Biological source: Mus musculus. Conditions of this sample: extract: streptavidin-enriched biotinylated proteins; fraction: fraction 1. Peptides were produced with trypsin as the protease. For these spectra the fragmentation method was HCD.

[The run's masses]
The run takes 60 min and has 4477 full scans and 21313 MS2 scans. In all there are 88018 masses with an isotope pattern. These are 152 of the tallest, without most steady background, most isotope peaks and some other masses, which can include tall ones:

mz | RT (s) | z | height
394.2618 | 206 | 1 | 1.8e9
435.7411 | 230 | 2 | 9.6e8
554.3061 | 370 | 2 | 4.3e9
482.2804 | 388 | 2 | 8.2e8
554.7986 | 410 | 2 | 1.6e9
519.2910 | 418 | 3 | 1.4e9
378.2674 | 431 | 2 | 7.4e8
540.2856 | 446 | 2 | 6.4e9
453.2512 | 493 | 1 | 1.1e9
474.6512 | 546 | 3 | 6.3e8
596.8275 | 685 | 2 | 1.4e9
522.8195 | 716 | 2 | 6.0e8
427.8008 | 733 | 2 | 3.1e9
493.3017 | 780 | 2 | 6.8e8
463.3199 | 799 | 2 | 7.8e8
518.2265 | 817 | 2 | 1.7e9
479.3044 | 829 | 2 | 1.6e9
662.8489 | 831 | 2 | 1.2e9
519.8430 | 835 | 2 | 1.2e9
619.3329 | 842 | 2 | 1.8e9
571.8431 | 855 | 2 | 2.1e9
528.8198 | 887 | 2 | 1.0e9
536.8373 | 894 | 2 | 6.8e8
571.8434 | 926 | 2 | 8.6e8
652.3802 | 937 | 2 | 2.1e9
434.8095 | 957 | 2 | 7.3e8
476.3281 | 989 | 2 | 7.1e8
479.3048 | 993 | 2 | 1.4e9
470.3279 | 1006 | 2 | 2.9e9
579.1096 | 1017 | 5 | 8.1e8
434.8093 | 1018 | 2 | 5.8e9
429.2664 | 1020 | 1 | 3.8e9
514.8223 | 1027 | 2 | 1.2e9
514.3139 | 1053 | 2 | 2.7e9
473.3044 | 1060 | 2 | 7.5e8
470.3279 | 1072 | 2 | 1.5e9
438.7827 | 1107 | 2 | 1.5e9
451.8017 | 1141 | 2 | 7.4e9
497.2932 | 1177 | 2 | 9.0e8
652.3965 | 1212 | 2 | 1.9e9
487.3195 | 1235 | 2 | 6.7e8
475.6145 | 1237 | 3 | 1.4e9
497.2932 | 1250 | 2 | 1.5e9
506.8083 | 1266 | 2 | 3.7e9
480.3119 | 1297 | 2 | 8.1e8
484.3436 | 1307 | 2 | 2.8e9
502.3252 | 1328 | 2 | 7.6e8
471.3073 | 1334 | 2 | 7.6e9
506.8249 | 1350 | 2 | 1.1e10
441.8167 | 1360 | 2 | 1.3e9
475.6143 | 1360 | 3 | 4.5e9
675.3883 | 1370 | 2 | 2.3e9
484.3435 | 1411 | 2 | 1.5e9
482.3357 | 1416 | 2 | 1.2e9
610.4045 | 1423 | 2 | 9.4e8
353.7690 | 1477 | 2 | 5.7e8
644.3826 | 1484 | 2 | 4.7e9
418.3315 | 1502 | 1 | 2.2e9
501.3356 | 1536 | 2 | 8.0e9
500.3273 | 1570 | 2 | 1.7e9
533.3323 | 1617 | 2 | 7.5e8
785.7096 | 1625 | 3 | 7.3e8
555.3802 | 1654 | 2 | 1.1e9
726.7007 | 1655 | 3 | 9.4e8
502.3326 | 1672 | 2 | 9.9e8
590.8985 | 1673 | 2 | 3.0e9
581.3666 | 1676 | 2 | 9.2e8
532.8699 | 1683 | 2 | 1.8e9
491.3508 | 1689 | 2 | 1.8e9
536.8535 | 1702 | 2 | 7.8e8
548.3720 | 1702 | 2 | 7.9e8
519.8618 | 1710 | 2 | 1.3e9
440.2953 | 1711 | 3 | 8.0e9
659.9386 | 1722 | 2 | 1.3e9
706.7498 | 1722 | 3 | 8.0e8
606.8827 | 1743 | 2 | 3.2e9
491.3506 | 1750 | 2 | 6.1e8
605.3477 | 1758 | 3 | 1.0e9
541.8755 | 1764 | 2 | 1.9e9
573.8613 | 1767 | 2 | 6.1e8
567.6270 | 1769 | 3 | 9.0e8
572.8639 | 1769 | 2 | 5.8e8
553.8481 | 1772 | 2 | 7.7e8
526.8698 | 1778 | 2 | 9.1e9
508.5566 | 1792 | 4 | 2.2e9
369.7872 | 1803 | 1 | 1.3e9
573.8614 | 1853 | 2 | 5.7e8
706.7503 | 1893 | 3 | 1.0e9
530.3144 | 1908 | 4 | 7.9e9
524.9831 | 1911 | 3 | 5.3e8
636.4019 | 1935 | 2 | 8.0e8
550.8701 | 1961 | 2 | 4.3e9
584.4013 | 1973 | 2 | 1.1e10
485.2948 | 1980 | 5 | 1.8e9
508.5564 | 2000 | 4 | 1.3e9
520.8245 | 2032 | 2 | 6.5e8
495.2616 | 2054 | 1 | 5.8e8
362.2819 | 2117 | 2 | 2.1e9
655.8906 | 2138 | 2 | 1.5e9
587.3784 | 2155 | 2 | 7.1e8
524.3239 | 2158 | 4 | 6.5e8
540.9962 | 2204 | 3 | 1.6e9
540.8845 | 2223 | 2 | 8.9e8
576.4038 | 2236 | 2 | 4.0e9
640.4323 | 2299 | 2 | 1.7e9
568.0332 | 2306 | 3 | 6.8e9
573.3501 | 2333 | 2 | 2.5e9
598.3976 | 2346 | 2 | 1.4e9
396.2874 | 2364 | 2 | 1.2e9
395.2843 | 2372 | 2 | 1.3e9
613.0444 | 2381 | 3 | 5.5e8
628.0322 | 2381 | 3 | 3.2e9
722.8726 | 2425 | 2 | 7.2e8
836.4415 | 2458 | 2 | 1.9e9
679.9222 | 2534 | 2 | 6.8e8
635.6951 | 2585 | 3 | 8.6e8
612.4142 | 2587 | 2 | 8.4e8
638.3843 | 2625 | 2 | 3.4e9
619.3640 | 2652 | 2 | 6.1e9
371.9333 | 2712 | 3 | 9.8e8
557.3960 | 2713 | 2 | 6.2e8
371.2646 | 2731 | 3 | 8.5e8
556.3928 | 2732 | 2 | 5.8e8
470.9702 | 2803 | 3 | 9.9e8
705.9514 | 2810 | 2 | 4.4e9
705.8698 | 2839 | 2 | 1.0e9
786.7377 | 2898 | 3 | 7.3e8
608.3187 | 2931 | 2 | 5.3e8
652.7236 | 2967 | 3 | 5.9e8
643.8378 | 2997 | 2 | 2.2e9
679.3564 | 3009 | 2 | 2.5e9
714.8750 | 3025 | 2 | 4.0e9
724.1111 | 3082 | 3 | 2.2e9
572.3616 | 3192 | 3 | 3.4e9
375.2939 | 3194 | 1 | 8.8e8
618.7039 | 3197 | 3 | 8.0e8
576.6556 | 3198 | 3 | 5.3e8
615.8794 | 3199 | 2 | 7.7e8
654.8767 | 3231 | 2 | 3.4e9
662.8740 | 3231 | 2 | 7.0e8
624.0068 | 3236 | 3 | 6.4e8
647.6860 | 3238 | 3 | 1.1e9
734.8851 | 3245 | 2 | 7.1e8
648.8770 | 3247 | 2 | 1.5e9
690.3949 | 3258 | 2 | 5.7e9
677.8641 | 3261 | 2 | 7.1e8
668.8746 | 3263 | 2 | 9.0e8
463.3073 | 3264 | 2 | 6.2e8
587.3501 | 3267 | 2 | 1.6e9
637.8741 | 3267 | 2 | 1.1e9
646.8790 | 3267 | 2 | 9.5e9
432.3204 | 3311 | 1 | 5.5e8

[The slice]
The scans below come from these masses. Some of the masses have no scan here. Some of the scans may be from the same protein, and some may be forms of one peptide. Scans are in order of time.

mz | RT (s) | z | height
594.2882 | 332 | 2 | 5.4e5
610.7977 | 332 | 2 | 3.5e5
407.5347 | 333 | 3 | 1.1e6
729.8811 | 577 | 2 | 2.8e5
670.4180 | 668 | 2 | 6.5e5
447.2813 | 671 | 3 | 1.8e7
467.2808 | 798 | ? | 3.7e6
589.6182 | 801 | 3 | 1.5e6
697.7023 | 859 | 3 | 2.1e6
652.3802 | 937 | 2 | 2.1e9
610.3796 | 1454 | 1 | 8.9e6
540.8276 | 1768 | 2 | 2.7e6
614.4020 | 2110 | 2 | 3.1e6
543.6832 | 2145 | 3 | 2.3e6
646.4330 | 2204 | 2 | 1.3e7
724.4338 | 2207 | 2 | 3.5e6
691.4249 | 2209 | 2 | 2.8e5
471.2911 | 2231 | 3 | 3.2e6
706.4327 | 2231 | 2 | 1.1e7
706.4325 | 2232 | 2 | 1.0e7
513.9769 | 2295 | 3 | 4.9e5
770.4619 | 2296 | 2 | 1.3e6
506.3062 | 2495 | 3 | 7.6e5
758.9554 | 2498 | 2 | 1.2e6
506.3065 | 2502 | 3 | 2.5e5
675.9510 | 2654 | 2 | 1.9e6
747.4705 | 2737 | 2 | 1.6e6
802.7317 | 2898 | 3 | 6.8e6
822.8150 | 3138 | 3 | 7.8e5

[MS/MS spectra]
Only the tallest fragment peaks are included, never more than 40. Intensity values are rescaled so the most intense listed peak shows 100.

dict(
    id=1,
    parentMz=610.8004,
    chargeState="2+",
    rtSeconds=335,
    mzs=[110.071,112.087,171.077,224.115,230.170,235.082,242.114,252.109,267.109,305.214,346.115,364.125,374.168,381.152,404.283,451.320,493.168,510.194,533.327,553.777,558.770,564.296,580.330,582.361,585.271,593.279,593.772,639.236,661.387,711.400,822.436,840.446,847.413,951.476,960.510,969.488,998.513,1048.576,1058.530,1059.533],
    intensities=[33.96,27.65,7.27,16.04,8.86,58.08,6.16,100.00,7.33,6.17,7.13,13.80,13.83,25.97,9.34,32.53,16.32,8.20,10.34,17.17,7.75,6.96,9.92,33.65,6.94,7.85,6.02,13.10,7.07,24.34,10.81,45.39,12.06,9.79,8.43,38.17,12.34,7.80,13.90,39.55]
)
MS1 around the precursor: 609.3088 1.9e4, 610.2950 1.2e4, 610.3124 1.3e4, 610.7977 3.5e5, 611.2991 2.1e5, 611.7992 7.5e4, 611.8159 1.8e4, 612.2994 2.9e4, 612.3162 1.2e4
Ions assigned:
b_2+	252.11
b_2-NH3+	235.08
y_4+	840.45
y_5+	969.49
imm H	110.07
y_2+	582.36
y_1+	451.32
b_3+	381.15
y_3+	711.40
y_6++	553.78
b_4-NH3+	493.17
a_2+	224.12
b_3-NH3+	364.13
b_5+	639.24
y_4-H2O+	822.44
y_5-H2O+	951.48
b_4+	510.19
HE internal	267.11
tag ion	305.21
Candidate sequences: {"NHEEEMK[TMTpro]": 0.99}
Source protein: Keratin, type I cytoskeletal 10 (KRT10, P13645, Homo sapiens) (or a close relative), a common contaminant

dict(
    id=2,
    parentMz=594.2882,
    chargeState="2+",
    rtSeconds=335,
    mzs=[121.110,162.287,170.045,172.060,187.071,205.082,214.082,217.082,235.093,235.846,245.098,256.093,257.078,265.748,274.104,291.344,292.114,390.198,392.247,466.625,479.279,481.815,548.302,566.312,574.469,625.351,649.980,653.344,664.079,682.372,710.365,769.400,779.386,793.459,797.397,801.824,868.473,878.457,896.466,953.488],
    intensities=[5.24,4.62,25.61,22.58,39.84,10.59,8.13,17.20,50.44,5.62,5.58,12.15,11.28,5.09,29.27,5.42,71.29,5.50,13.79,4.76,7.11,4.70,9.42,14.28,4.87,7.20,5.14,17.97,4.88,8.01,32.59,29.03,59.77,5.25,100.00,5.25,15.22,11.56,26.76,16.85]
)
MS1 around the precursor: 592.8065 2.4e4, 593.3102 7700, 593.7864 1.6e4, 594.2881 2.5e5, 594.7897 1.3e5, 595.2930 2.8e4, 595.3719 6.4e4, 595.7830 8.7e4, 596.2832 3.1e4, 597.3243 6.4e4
Ions assigned:
b_6+	797.40
y_3+	292.11
b_6-H2O+	779.39
y_2+	235.09
GE internal	187.07
b_5+	710.37
y_3-H2O+	274.10
a_6+	769.40
b_7+	896.47
b_4+	653.34
y_2-H2O+	217.08
b_8+	953.49
a_7+	868.47
b_3+	566.31
b_1+	392.25
b_7-H2O+	878.46
b_3-H2O+	548.30
a_5+	682.37
a_4+	625.35
b_2+	479.28
Candidate sequences: {"[TMTpro]-SSSSGSVGES": 0.99}
Source protein: Keratin, type I cytoskeletal 10 (KRT10, P13645, Homo sapiens) (or a close relative), a common contaminant

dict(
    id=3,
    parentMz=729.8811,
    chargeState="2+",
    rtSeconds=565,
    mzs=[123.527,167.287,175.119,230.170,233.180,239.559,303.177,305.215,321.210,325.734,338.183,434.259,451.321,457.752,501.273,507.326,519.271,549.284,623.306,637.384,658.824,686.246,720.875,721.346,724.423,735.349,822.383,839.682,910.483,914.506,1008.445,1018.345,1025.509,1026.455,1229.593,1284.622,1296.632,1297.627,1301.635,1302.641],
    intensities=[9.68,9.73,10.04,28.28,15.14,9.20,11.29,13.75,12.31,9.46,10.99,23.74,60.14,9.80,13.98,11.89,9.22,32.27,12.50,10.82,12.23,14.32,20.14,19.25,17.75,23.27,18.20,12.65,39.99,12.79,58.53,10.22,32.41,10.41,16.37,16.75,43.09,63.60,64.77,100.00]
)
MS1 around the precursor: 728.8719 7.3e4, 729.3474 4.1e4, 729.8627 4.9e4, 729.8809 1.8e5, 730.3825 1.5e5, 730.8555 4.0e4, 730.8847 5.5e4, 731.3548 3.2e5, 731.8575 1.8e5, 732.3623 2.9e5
Ions assigned:
y_1+	451.32
b_7+	1008.45
y_6+	910.48
y_7+	1025.51
b_2+	549.28
b_1+	434.26
b_4+	735.35
p-H2O++	720.88
b_5+	822.38
y_4+	724.42
tag ion	305.22
y_3+	637.38
Candidate sequences: {"[TMTpro]-EDGESADK[TMTpro]": 0.95}
Source protein: Breakpoint cluster region protein (Bcr, Q6PAJ1)

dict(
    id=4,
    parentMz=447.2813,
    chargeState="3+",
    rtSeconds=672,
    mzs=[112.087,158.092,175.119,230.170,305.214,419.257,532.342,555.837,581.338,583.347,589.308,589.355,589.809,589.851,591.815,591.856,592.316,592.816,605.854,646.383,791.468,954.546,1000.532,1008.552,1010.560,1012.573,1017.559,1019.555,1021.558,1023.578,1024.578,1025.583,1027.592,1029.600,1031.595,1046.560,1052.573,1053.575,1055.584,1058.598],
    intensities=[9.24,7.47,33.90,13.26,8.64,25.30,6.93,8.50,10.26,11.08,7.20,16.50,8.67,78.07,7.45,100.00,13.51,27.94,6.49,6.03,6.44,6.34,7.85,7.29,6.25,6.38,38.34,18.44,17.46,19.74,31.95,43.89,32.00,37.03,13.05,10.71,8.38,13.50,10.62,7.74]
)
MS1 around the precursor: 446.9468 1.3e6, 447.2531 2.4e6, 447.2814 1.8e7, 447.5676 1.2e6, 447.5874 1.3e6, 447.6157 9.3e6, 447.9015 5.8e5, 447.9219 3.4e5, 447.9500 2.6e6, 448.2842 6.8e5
Ions assigned:
y_1+	175.12
b_1+	419.26
imm R-NH3	112.09
tag ion	305.21
y_1-NH3+	158.09
b_2+	532.34
y_5-NH3+	791.47
b_4+	646.38
Candidate sequences: {"[TMTpro]-NLGGSK[TMTpro]R": 0.85}
Source protein: Keratin, type II cytoskeletal 5 (KRT5, P13647, Homo sapiens) (or a close relative), a common contaminant

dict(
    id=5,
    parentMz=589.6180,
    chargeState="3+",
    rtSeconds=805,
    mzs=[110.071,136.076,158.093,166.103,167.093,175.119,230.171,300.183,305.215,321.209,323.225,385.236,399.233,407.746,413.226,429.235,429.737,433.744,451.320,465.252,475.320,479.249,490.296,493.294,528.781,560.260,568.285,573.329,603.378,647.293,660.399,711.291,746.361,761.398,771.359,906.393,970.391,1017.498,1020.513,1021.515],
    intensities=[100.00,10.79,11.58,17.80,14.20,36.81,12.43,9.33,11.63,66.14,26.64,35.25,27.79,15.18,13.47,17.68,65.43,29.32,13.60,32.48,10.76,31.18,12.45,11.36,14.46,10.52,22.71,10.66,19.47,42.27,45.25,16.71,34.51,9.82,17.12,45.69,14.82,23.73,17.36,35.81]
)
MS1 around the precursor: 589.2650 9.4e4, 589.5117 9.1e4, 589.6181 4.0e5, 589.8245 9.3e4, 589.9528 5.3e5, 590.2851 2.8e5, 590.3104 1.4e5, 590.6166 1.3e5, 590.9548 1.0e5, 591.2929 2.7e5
Ions assigned:
imm H	110.07
y_9-CH4SO+	906.39
b_4+	660.40
y_7-CH4SO+	647.29
y_1+	175.12
y_8-CH4SO+	746.36
b_6++	479.25
b_5++	399.23
p-CH4SO+++	568.29
b_3+	603.38
y_7+	711.29
y_9+	970.39
b_7++	528.78
tag ion	305.22
y_1-NH3+	158.09
b_2+	475.32
y_6-CH4SO+	560.26
Candidate sequences: {"[TMTpro]-IGQGHC[Carbamidomethyl]VSGM[Oxidation]GMGR": 0.80, "[TMTpro]-IGQGHC[Carbamidomethyl]VSGMGM[Oxidation]GR": 0.20}
Source protein: Fibrillin-1 (Fbn1, Q61554)

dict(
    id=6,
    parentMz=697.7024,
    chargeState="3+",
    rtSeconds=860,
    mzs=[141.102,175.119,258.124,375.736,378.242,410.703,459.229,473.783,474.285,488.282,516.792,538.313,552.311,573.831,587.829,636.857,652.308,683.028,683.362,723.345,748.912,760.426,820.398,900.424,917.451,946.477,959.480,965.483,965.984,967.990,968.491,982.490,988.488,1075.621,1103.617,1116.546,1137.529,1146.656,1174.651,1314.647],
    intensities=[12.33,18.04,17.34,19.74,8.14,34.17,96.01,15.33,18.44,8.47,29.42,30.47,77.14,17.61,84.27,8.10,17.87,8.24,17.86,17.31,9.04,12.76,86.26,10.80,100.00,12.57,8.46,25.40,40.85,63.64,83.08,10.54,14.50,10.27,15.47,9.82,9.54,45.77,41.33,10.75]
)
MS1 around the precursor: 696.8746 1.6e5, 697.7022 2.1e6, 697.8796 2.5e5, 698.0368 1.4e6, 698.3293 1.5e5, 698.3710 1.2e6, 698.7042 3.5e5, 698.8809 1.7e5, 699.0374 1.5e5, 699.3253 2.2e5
Ions assigned:
y_9+	917.45
y_9++	459.23
y_8+	820.40
b_9++	587.83
b_8++	552.31
a_9+	1146.66
b_9+	1174.65
y_8++	410.70
b_7++	516.79
y_1+	175.12
y_6+	652.31
y_7+	723.35
b_8+	1103.62
y_10+	988.49
b_4-NH3+	760.43
y_9-NH3+	900.42
y_14+	1314.65
a_8+	1075.62
y_12+	1116.55
b_13++	748.91
b_6++	488.28
Candidate sequences: {"[TMTpro]-RNTTPTGAAPPAGMTSTR": 0.99}
Source protein: Microtubule-associated protein 4 (Map4, P27546)

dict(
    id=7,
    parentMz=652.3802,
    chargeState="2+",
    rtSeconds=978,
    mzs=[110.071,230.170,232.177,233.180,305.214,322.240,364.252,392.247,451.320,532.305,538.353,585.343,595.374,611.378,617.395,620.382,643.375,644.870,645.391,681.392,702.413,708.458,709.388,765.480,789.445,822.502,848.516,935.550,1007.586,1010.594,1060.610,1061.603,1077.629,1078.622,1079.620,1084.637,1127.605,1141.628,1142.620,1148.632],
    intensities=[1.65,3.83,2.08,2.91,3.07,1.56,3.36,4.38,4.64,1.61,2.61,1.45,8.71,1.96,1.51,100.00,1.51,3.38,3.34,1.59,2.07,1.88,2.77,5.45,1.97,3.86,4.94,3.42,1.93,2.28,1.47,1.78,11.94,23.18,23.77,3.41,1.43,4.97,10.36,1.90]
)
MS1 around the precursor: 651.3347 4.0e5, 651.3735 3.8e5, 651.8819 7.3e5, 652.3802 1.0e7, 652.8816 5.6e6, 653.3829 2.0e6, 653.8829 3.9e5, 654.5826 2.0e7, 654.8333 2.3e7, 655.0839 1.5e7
Ions assigned:
y_3+	595.37
y_1+	451.32
b_1+	392.25
a_1+	364.25
tag ion	305.21
b_4+	709.39
y_2+	538.35
a_4+	681.39
p-H2O++	643.38
Candidate sequences: {"[TMTpro]-SPGYGSK[TMTpro]": 0.70}
Source protein: Zinc finger protein 768 (Znf768, Q8R0T2), if the peptide is right

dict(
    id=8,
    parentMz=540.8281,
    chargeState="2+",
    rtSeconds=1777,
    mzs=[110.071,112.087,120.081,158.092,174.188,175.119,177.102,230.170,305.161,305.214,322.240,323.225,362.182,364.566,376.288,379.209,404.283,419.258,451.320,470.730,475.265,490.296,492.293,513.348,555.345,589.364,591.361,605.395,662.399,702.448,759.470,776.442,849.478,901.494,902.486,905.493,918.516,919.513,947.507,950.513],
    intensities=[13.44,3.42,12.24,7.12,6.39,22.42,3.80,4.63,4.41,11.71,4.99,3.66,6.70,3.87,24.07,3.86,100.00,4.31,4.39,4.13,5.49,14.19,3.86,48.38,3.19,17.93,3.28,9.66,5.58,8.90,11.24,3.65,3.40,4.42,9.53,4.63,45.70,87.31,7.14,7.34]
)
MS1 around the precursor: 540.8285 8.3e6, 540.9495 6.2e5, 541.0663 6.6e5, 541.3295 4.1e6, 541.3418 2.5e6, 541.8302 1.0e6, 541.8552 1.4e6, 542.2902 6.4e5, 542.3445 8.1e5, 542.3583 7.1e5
Ions assigned:
y_1+	175.12
b_3+	589.36
b_2+	490.30
imm F	120.08
tag ion	305.21
b_5+	759.47
b_4+	702.45
y_1-NH3+	158.09
y_3-NH3+	362.18
y_6+	662.40
y_4-NH3+	475.27
y_2-NH3+	305.16
b_1+	419.26
y_3+	379.21
y_4+	492.29
imm R-NH3	112.09
y_5+	591.36
Candidate sequences: {"[TMTpro]-NAVLGFR": 0.99}
Source protein: D-amino-acid oxidase (Dao, P18894)

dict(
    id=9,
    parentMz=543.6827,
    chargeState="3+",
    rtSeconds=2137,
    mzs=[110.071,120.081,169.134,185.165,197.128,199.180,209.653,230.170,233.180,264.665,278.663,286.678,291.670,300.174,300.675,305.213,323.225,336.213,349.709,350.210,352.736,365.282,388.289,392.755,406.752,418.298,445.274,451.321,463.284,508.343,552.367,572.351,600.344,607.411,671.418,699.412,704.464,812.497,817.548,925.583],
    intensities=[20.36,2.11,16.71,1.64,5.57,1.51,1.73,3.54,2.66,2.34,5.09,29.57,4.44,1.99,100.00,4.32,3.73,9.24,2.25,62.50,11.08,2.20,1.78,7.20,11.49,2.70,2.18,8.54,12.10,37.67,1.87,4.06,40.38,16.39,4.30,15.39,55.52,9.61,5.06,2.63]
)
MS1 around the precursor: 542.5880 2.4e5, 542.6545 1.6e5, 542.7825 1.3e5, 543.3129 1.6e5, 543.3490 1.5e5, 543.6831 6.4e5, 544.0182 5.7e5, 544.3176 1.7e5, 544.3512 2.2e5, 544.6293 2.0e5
Ions assigned:
b_3++	300.68
b_4++	350.21
y_4+	704.46
b_3+	600.34
y_2+	508.34
imm H	110.07
PV-CO internal	169.13
y_3+	607.41
b_4+	699.41
b_2+	463.28
b_5++	406.75
y_4++	352.74
b_5+	812.50
y_1+	451.32
PV internal	197.13
y_5+	817.55
b_3-H2O++	291.67
tag ion	305.21
a_4+	671.42
a_3+	572.35
b_6+	925.58
b_2-H2O+	445.27
Candidate sequences: {"[TMTpro]-GTHVIIPVGK[TMTpro]": 0.99}
Source protein: Protein-glutamine gamma-glutamyltransferase K (Tgm1, Q9JLF6)

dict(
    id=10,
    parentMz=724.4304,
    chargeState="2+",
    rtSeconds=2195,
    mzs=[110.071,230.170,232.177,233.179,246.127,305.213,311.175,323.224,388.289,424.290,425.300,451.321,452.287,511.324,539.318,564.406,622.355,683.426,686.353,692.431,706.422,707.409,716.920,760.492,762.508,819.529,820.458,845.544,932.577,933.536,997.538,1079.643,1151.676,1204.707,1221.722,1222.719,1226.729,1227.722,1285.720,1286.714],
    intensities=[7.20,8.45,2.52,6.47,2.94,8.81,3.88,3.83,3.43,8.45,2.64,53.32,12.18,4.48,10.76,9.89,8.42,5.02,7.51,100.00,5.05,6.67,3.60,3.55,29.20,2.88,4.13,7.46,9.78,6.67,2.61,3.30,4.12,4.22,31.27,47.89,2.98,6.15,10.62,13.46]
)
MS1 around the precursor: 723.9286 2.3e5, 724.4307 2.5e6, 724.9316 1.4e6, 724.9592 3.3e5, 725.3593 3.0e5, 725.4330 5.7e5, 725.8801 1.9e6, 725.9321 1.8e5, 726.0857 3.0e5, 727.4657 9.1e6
Ions assigned:
p-CH4SO++	692.43
y_1+	451.32
y_4+	762.51
b_1+	452.29
b_2+	539.32
y_2+	564.41
y_6-CH4SO+	932.58
tag ion	305.21
a_1+	424.29
b_3-CH4SO+	622.36
b_3+	686.35
y_5-CH4SO+	845.54
b_6-CH4SO+	933.54
a_2+	511.32
b_5-CH4SO+	820.46
b_6+	997.54
Candidate sequences: {"[TMTpro]-FSM[Oxidation]PTLK[TMTpro]": 0.98}
Source protein: AHNAK nucleoprotein (Ahnak, E9Q616)

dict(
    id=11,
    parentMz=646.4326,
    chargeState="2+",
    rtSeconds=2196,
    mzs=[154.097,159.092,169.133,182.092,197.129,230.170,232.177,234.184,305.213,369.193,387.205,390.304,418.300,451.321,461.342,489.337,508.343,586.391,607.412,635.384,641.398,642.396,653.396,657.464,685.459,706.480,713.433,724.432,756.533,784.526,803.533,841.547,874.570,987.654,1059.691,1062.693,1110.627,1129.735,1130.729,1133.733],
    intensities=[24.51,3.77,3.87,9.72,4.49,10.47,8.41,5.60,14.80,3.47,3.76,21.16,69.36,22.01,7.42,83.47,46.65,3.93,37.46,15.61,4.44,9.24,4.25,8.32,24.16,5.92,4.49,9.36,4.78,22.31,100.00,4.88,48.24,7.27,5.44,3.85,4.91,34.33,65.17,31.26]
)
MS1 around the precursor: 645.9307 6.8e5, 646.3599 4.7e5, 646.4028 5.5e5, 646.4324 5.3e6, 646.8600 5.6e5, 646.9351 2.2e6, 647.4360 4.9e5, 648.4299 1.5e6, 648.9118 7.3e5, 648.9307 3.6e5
Ions assigned:
y_5+	803.53
b_2+	489.34
b_1+	418.30
y_6+	874.57
y_2+	508.34
y_3+	607.41
b_4+	685.46
b_5+	784.53
y_1+	451.32
a_1+	390.30
tag ion	305.21
a_4+	657.46
a_2+	461.34
y_4+	706.48
b_6+	841.55
a_5+	756.53
PV internal	197.13
b_3+	586.39
PV-CO internal	169.13
Candidate sequences: {"[TMTpro]-LAPVVGK[TMTpro]": 0.99}
Source protein: Peroxisomal sarcosine oxidase (Pipox, Q9D826)

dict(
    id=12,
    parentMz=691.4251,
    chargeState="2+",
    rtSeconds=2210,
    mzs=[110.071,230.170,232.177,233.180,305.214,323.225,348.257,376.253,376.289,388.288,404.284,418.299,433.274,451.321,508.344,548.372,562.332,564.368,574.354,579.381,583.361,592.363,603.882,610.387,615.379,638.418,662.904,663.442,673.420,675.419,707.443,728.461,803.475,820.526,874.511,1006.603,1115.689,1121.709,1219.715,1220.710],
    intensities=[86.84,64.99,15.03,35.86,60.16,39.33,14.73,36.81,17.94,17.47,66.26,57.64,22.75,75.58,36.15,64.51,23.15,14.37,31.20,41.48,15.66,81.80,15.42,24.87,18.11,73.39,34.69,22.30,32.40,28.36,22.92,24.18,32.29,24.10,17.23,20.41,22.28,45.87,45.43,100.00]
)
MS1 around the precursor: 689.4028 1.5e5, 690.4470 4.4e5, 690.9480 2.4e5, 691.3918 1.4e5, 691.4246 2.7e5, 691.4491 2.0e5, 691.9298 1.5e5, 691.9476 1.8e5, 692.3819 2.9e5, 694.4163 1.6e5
Ions assigned:
y_1+	451.32
tag ion	305.21
y_3+	579.38
b_1+	376.25
y_2+	508.34
b_4+	803.48
b_3+	675.42
y_5+	820.53
b_2+	562.33
y_4+	707.44
y_6+	1006.60
b_5+	874.51
a_1+	348.26
Candidate sequences: {"[TMTpro]-AWLQAGK[TMTpro]": 0.99}
Source protein: SH3 domain and tetratricopeptide repeats 1 (Sh3tc1, G3X9F6)

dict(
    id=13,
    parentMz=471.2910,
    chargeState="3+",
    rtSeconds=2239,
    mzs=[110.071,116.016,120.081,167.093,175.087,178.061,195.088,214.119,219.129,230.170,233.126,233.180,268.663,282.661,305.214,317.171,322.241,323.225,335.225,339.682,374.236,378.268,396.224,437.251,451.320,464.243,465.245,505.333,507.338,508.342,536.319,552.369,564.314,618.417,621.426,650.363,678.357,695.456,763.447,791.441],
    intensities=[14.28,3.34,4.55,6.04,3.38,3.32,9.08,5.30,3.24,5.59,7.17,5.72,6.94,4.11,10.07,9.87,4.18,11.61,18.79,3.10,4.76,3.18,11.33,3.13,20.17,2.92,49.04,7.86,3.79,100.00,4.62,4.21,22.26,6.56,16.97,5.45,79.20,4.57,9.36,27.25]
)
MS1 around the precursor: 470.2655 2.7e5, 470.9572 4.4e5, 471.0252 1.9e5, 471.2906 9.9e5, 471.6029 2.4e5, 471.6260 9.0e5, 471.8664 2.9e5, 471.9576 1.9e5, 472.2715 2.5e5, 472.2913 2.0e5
Ions assigned:
y_2+	508.34
b_3+	678.36
b_1+	465.25
b_4+	791.44
b_2+	564.31
y_1+	451.32
y_3+	621.43
tag ion	305.21
a_4+	763.45
a_3+	650.36
VN internal	214.12
a_2+	536.32
a_1+	437.25
Candidate sequences: {"[TMTpro]-C[Carbamidomethyl]VNLIGK[TMTpro]": 0.99}
Source protein: Fibrillin-1 (Fbn1, Q61554)

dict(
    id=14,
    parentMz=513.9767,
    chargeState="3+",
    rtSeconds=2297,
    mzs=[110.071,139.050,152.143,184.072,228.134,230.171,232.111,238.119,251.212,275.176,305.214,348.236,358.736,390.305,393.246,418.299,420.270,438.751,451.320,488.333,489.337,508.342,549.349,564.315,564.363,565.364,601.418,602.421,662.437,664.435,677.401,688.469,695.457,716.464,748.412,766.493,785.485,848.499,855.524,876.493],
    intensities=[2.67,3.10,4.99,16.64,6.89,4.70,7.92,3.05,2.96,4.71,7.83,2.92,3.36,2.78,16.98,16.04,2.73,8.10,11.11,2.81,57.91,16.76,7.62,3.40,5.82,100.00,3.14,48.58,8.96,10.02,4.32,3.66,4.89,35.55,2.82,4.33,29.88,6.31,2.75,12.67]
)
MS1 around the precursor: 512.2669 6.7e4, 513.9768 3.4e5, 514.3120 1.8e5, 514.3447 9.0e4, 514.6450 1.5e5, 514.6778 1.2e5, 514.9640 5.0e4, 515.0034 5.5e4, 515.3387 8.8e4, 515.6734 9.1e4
Ions assigned:
y_3+	565.36
b_2+	489.34
b_3+	602.42
b_4+	716.46
y_2+	508.34
b_1+	418.30
b_5+	876.49
y_1+	451.32
y_4+	664.44
tag ion	305.21
LN internal	228.13
a_5+	848.50
a_4+	688.47
a_1+	390.31
Candidate sequences: {"[TMTpro]-LALNC[Carbamidomethyl]VGGK[TMTpro]": 0.99}
Source protein: Enoyl-[acyl-carrier-protein] reductase, mitochondrial (Mecr, Q9DCS3)

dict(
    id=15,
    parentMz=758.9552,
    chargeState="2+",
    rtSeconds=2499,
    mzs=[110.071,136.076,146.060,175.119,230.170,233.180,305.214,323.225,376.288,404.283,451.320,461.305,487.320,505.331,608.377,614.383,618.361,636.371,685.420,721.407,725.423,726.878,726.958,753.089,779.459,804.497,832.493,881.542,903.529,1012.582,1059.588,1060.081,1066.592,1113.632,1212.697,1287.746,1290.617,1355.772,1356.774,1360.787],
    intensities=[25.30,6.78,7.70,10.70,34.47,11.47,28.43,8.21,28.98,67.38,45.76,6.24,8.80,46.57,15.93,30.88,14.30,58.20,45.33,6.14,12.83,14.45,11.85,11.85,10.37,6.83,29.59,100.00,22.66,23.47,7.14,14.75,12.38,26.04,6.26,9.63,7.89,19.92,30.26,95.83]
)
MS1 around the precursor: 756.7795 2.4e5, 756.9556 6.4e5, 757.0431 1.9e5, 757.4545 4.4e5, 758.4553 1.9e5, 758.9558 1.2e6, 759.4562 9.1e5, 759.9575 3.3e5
Ions assigned:
y_5+	881.54
b_1+	404.28
b_3+	636.37
b_2+	505.33
y_1+	451.32
y_3+	685.42
y_2+	614.38
b_5+	832.49
a_1+	376.29
tag ion	305.21
y_7+	1113.63
y_6+	1012.58
b_6+	903.53
a_3+	608.38
b_3-H2O+	618.36
b_7+	1066.59
b_2-H2O+	487.32
a_5+	804.50
imm Y	136.08
Candidate sequences: {"[TMTpro]-VTMPVAYK[TMTpro]": 0.99}
Source protein: Protein-glutamine gamma-glutamyltransferase K (Tgm1, Q9JLF6)

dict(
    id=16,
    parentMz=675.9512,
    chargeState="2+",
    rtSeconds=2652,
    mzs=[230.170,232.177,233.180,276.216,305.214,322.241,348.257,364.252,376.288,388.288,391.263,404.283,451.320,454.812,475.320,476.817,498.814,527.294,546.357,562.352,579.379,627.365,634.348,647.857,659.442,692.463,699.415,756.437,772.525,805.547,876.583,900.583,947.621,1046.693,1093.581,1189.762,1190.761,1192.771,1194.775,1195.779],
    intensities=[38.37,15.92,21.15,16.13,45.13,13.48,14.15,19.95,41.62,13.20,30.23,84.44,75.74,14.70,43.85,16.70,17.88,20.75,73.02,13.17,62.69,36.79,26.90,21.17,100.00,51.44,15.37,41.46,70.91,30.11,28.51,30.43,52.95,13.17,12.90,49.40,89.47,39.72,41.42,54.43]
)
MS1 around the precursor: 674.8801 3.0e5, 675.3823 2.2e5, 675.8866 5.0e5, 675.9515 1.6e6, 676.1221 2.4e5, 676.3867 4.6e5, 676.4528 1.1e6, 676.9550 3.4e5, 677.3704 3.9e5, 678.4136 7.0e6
Ions assigned:
b_4+	659.44
b_1+	404.28
y_1+	451.32
b_3+	546.36
b_5+	772.53
y_3+	579.38
y_7+	947.62
y_4+	692.46
tag ion	305.21
b_2+	475.32
a_1+	376.29
b_7+	900.58
y_5+	805.55
y_6+	876.58
y_3-NH3+	562.35
Candidate sequences: {"[TMTpro]-VAAILGAK[TMTpro]": 0.99}
Source protein: OTU domain-containing protein 6A (Otud6a, Q6IE21)

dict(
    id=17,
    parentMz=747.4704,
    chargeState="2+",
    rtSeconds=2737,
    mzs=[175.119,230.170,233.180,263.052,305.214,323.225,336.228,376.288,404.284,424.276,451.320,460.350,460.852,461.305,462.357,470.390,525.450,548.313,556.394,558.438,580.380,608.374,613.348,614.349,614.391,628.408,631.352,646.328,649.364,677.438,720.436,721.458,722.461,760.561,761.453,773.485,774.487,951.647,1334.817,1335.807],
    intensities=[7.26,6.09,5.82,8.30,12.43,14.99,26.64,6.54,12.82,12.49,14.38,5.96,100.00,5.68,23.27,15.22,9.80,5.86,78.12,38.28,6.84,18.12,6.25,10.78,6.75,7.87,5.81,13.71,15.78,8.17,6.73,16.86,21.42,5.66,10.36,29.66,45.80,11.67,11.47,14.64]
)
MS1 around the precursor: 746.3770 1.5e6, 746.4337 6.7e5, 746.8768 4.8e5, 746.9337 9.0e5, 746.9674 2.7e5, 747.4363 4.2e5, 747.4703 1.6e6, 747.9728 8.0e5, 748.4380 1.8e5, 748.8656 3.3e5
Ions assigned:
y_5+	773.49
b_3+	608.37
b_4+	721.46
y_1+	451.32
b_1+	404.28
tag ion	305.21
a_3+	580.38
a_1+	376.29
b_2+	461.31
Candidate sequences: {"[TMTpro]-VGFLPPAGK[TMTpro]": 0.65}
Source protein: Acylamino-acid-releasing enzyme (Apeh, Q8R146), if the peptide is right

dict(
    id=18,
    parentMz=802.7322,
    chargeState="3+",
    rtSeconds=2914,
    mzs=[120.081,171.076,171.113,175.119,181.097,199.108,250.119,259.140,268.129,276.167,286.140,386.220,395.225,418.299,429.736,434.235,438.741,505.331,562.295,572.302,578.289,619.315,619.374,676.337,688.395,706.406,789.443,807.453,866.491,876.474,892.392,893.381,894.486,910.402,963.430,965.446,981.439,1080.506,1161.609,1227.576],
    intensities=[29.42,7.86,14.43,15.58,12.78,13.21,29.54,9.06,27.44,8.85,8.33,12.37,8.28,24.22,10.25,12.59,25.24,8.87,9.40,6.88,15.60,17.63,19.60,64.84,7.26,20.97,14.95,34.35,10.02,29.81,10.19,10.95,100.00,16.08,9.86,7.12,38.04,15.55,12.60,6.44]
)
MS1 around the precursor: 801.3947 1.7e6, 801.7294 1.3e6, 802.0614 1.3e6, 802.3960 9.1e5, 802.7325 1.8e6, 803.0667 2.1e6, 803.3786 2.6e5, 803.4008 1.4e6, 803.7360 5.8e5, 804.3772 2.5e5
Ions assigned:
imm F	120.08
b_1+	418.30
b_4+	706.41
b_3+	619.37
y_1+	175.12
b_2+	505.33
b_4-H2O+	688.40
Candidate sequences: {"[TMTpro]-LSNSSGSTSGSIPRNFDGYR": 0.70}
Source protein: BCAS3 microtubule associated cell migration factor (Bcas3, Q8CCN5), if the peptide is right

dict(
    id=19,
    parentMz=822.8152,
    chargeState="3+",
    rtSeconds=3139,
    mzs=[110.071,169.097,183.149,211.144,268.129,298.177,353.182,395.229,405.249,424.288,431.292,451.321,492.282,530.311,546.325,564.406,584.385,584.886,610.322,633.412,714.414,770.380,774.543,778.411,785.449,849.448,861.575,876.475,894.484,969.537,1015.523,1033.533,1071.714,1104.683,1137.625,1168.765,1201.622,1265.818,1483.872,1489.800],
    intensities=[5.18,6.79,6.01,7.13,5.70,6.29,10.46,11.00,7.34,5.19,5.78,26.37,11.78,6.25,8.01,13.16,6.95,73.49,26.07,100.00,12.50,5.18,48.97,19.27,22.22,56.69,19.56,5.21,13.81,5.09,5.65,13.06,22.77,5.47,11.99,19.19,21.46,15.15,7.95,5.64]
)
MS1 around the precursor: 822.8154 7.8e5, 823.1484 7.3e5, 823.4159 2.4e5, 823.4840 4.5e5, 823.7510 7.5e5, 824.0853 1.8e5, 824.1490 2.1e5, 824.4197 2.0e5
Ions assigned:
y_9++	633.41
y_8++	584.89
b_6+	849.45
y_4+	774.54
y_1+	451.32
b_3+	610.32
y_7+	1071.71
b_6-CH4SO+	785.45
b_10+	1201.62
y_5+	861.58
b_5+	778.41
y_8+	1168.77
y_9+	1265.82
y_2+	564.41
b_8+	1033.53
b_5-CH4SO+	714.41
b_10-CH4SO+	1137.63
PPPIS internal	492.28
PPIS internal	395.23
APSP internal	353.18
b_3-CH4SO+	546.33
PPPI internal	405.25
PI internal	211.14
PA internal	169.10
PIS internal	298.18
PI-CO internal	183.15
y_5++	431.29
b_8-H2O+	1015.52
b_8-CH4SO+	969.54
Candidate sequences: {"[TMTpro]-M[Oxidation]ASPAAPSPAPPPISPIIK[TMTpro]": 0.99}
Source protein: Cdc42 effector protein 1 (Cdc42ep1, Q91W92)

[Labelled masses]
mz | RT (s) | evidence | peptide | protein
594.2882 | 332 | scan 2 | [TMTpro]-SSSSGSVGES | KRT10 of Homo sapiens (or a close relative), a contaminant
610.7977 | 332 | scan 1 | NHEEEMK[TMTpro] | KRT10 of Homo sapiens (or a close relative), a contaminant
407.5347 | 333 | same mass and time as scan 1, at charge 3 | NHEEEMK[TMTpro] | KRT10 of Homo sapiens (or a close relative), a contaminant
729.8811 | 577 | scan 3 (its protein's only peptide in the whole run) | [TMTpro]-EDGESADK[TMTpro] | Bcr (rests on one peptide)
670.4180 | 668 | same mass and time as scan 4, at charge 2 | [TMTpro]-NLGGSK[TMTpro]R | KRT5 of Homo sapiens (or a close relative), a contaminant
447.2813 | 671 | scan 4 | [TMTpro]-NLGGSK[TMTpro]R | KRT5 of Homo sapiens (or a close relative), a contaminant
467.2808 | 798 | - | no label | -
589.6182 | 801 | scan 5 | [TMTpro]-IGQGHC[Carbamidomethyl]VSGM[Oxidation]GMGR (site uncertain) | Fbn1
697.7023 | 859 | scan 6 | [TMTpro]-RNTTPTGAAPPAGMTSTR | Map4
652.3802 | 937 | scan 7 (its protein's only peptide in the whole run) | [TMTpro]-SPGYGSK[TMTpro] (uncertain) | Znf768, if the peptide is right (rests on one peptide)
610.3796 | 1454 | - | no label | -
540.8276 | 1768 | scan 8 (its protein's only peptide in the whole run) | [TMTpro]-NAVLGFR | Dao (rests on one peptide)
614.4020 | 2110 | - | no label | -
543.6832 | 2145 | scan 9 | [TMTpro]-GTHVIIPVGK[TMTpro] | Tgm1
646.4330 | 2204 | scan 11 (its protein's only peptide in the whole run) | [TMTpro]-LAPVVGK[TMTpro] | Pipox (rests on one peptide)
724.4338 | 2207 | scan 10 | [TMTpro]-FSM[Oxidation]PTLK[TMTpro] | Ahnak
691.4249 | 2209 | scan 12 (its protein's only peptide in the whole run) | [TMTpro]-AWLQAGK[TMTpro] | Sh3tc1 (rests on one peptide)
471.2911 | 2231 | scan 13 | [TMTpro]-C[Carbamidomethyl]VNLIGK[TMTpro] | Fbn1
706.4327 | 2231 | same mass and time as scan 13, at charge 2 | [TMTpro]-C[Carbamidomethyl]VNLIGK[TMTpro] | Fbn1
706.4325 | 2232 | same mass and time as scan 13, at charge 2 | [TMTpro]-C[Carbamidomethyl]VNLIGK[TMTpro] | Fbn1
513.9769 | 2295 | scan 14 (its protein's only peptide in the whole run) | [TMTpro]-LALNC[Carbamidomethyl]VGGK[TMTpro] | Mecr (rests on one peptide)
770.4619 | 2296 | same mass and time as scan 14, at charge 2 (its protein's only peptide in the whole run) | [TMTpro]-LALNC[Carbamidomethyl]VGGK[TMTpro] | Mecr (rests on one peptide)
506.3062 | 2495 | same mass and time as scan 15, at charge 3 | [TMTpro]-VTMPVAYK[TMTpro] | Tgm1
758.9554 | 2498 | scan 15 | [TMTpro]-VTMPVAYK[TMTpro] | Tgm1
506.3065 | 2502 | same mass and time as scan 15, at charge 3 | [TMTpro]-VTMPVAYK[TMTpro] | Tgm1
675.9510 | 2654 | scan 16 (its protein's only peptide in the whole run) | [TMTpro]-VAAILGAK[TMTpro] | Otud6a (rests on one peptide)
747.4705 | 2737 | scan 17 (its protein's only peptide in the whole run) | [TMTpro]-VGFLPPAGK[TMTpro] (uncertain) | Apeh, if the peptide is right (rests on one peptide)
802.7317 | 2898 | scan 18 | [TMTpro]-LSNSSGSTSGSIPRNFDGYR (uncertain) | Bcas3, if the peptide is right
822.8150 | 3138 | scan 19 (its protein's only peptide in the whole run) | [TMTpro]-M[Oxidation]ASPAAPSPAPPPISPIIK[TMTpro] | Cdc42ep1 (rests on one peptide)

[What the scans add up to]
- Scans 1 and 2: 2 peptides of Keratin, type I cytoskeletal 10 (KRT10, P13645, Homo sapiens), a common contaminant. These scans cover residues 286-292 and 568-577 of its 584 residues. 1 of the peptides could also come from a close relative.
- Scans 5 and 13: 2 peptides of Fibrillin-1 (Fbn1, Q61554). These scans cover residues 1173-1179 and 2683-2696 of its 2873 residues.
- Scans 9 and 15: 2 peptides of Protein-glutamine gamma-glutamyltransferase K (Tgm1, Q9JLF6). These scans cover residues 177-186 and 645-652 of its 815 residues.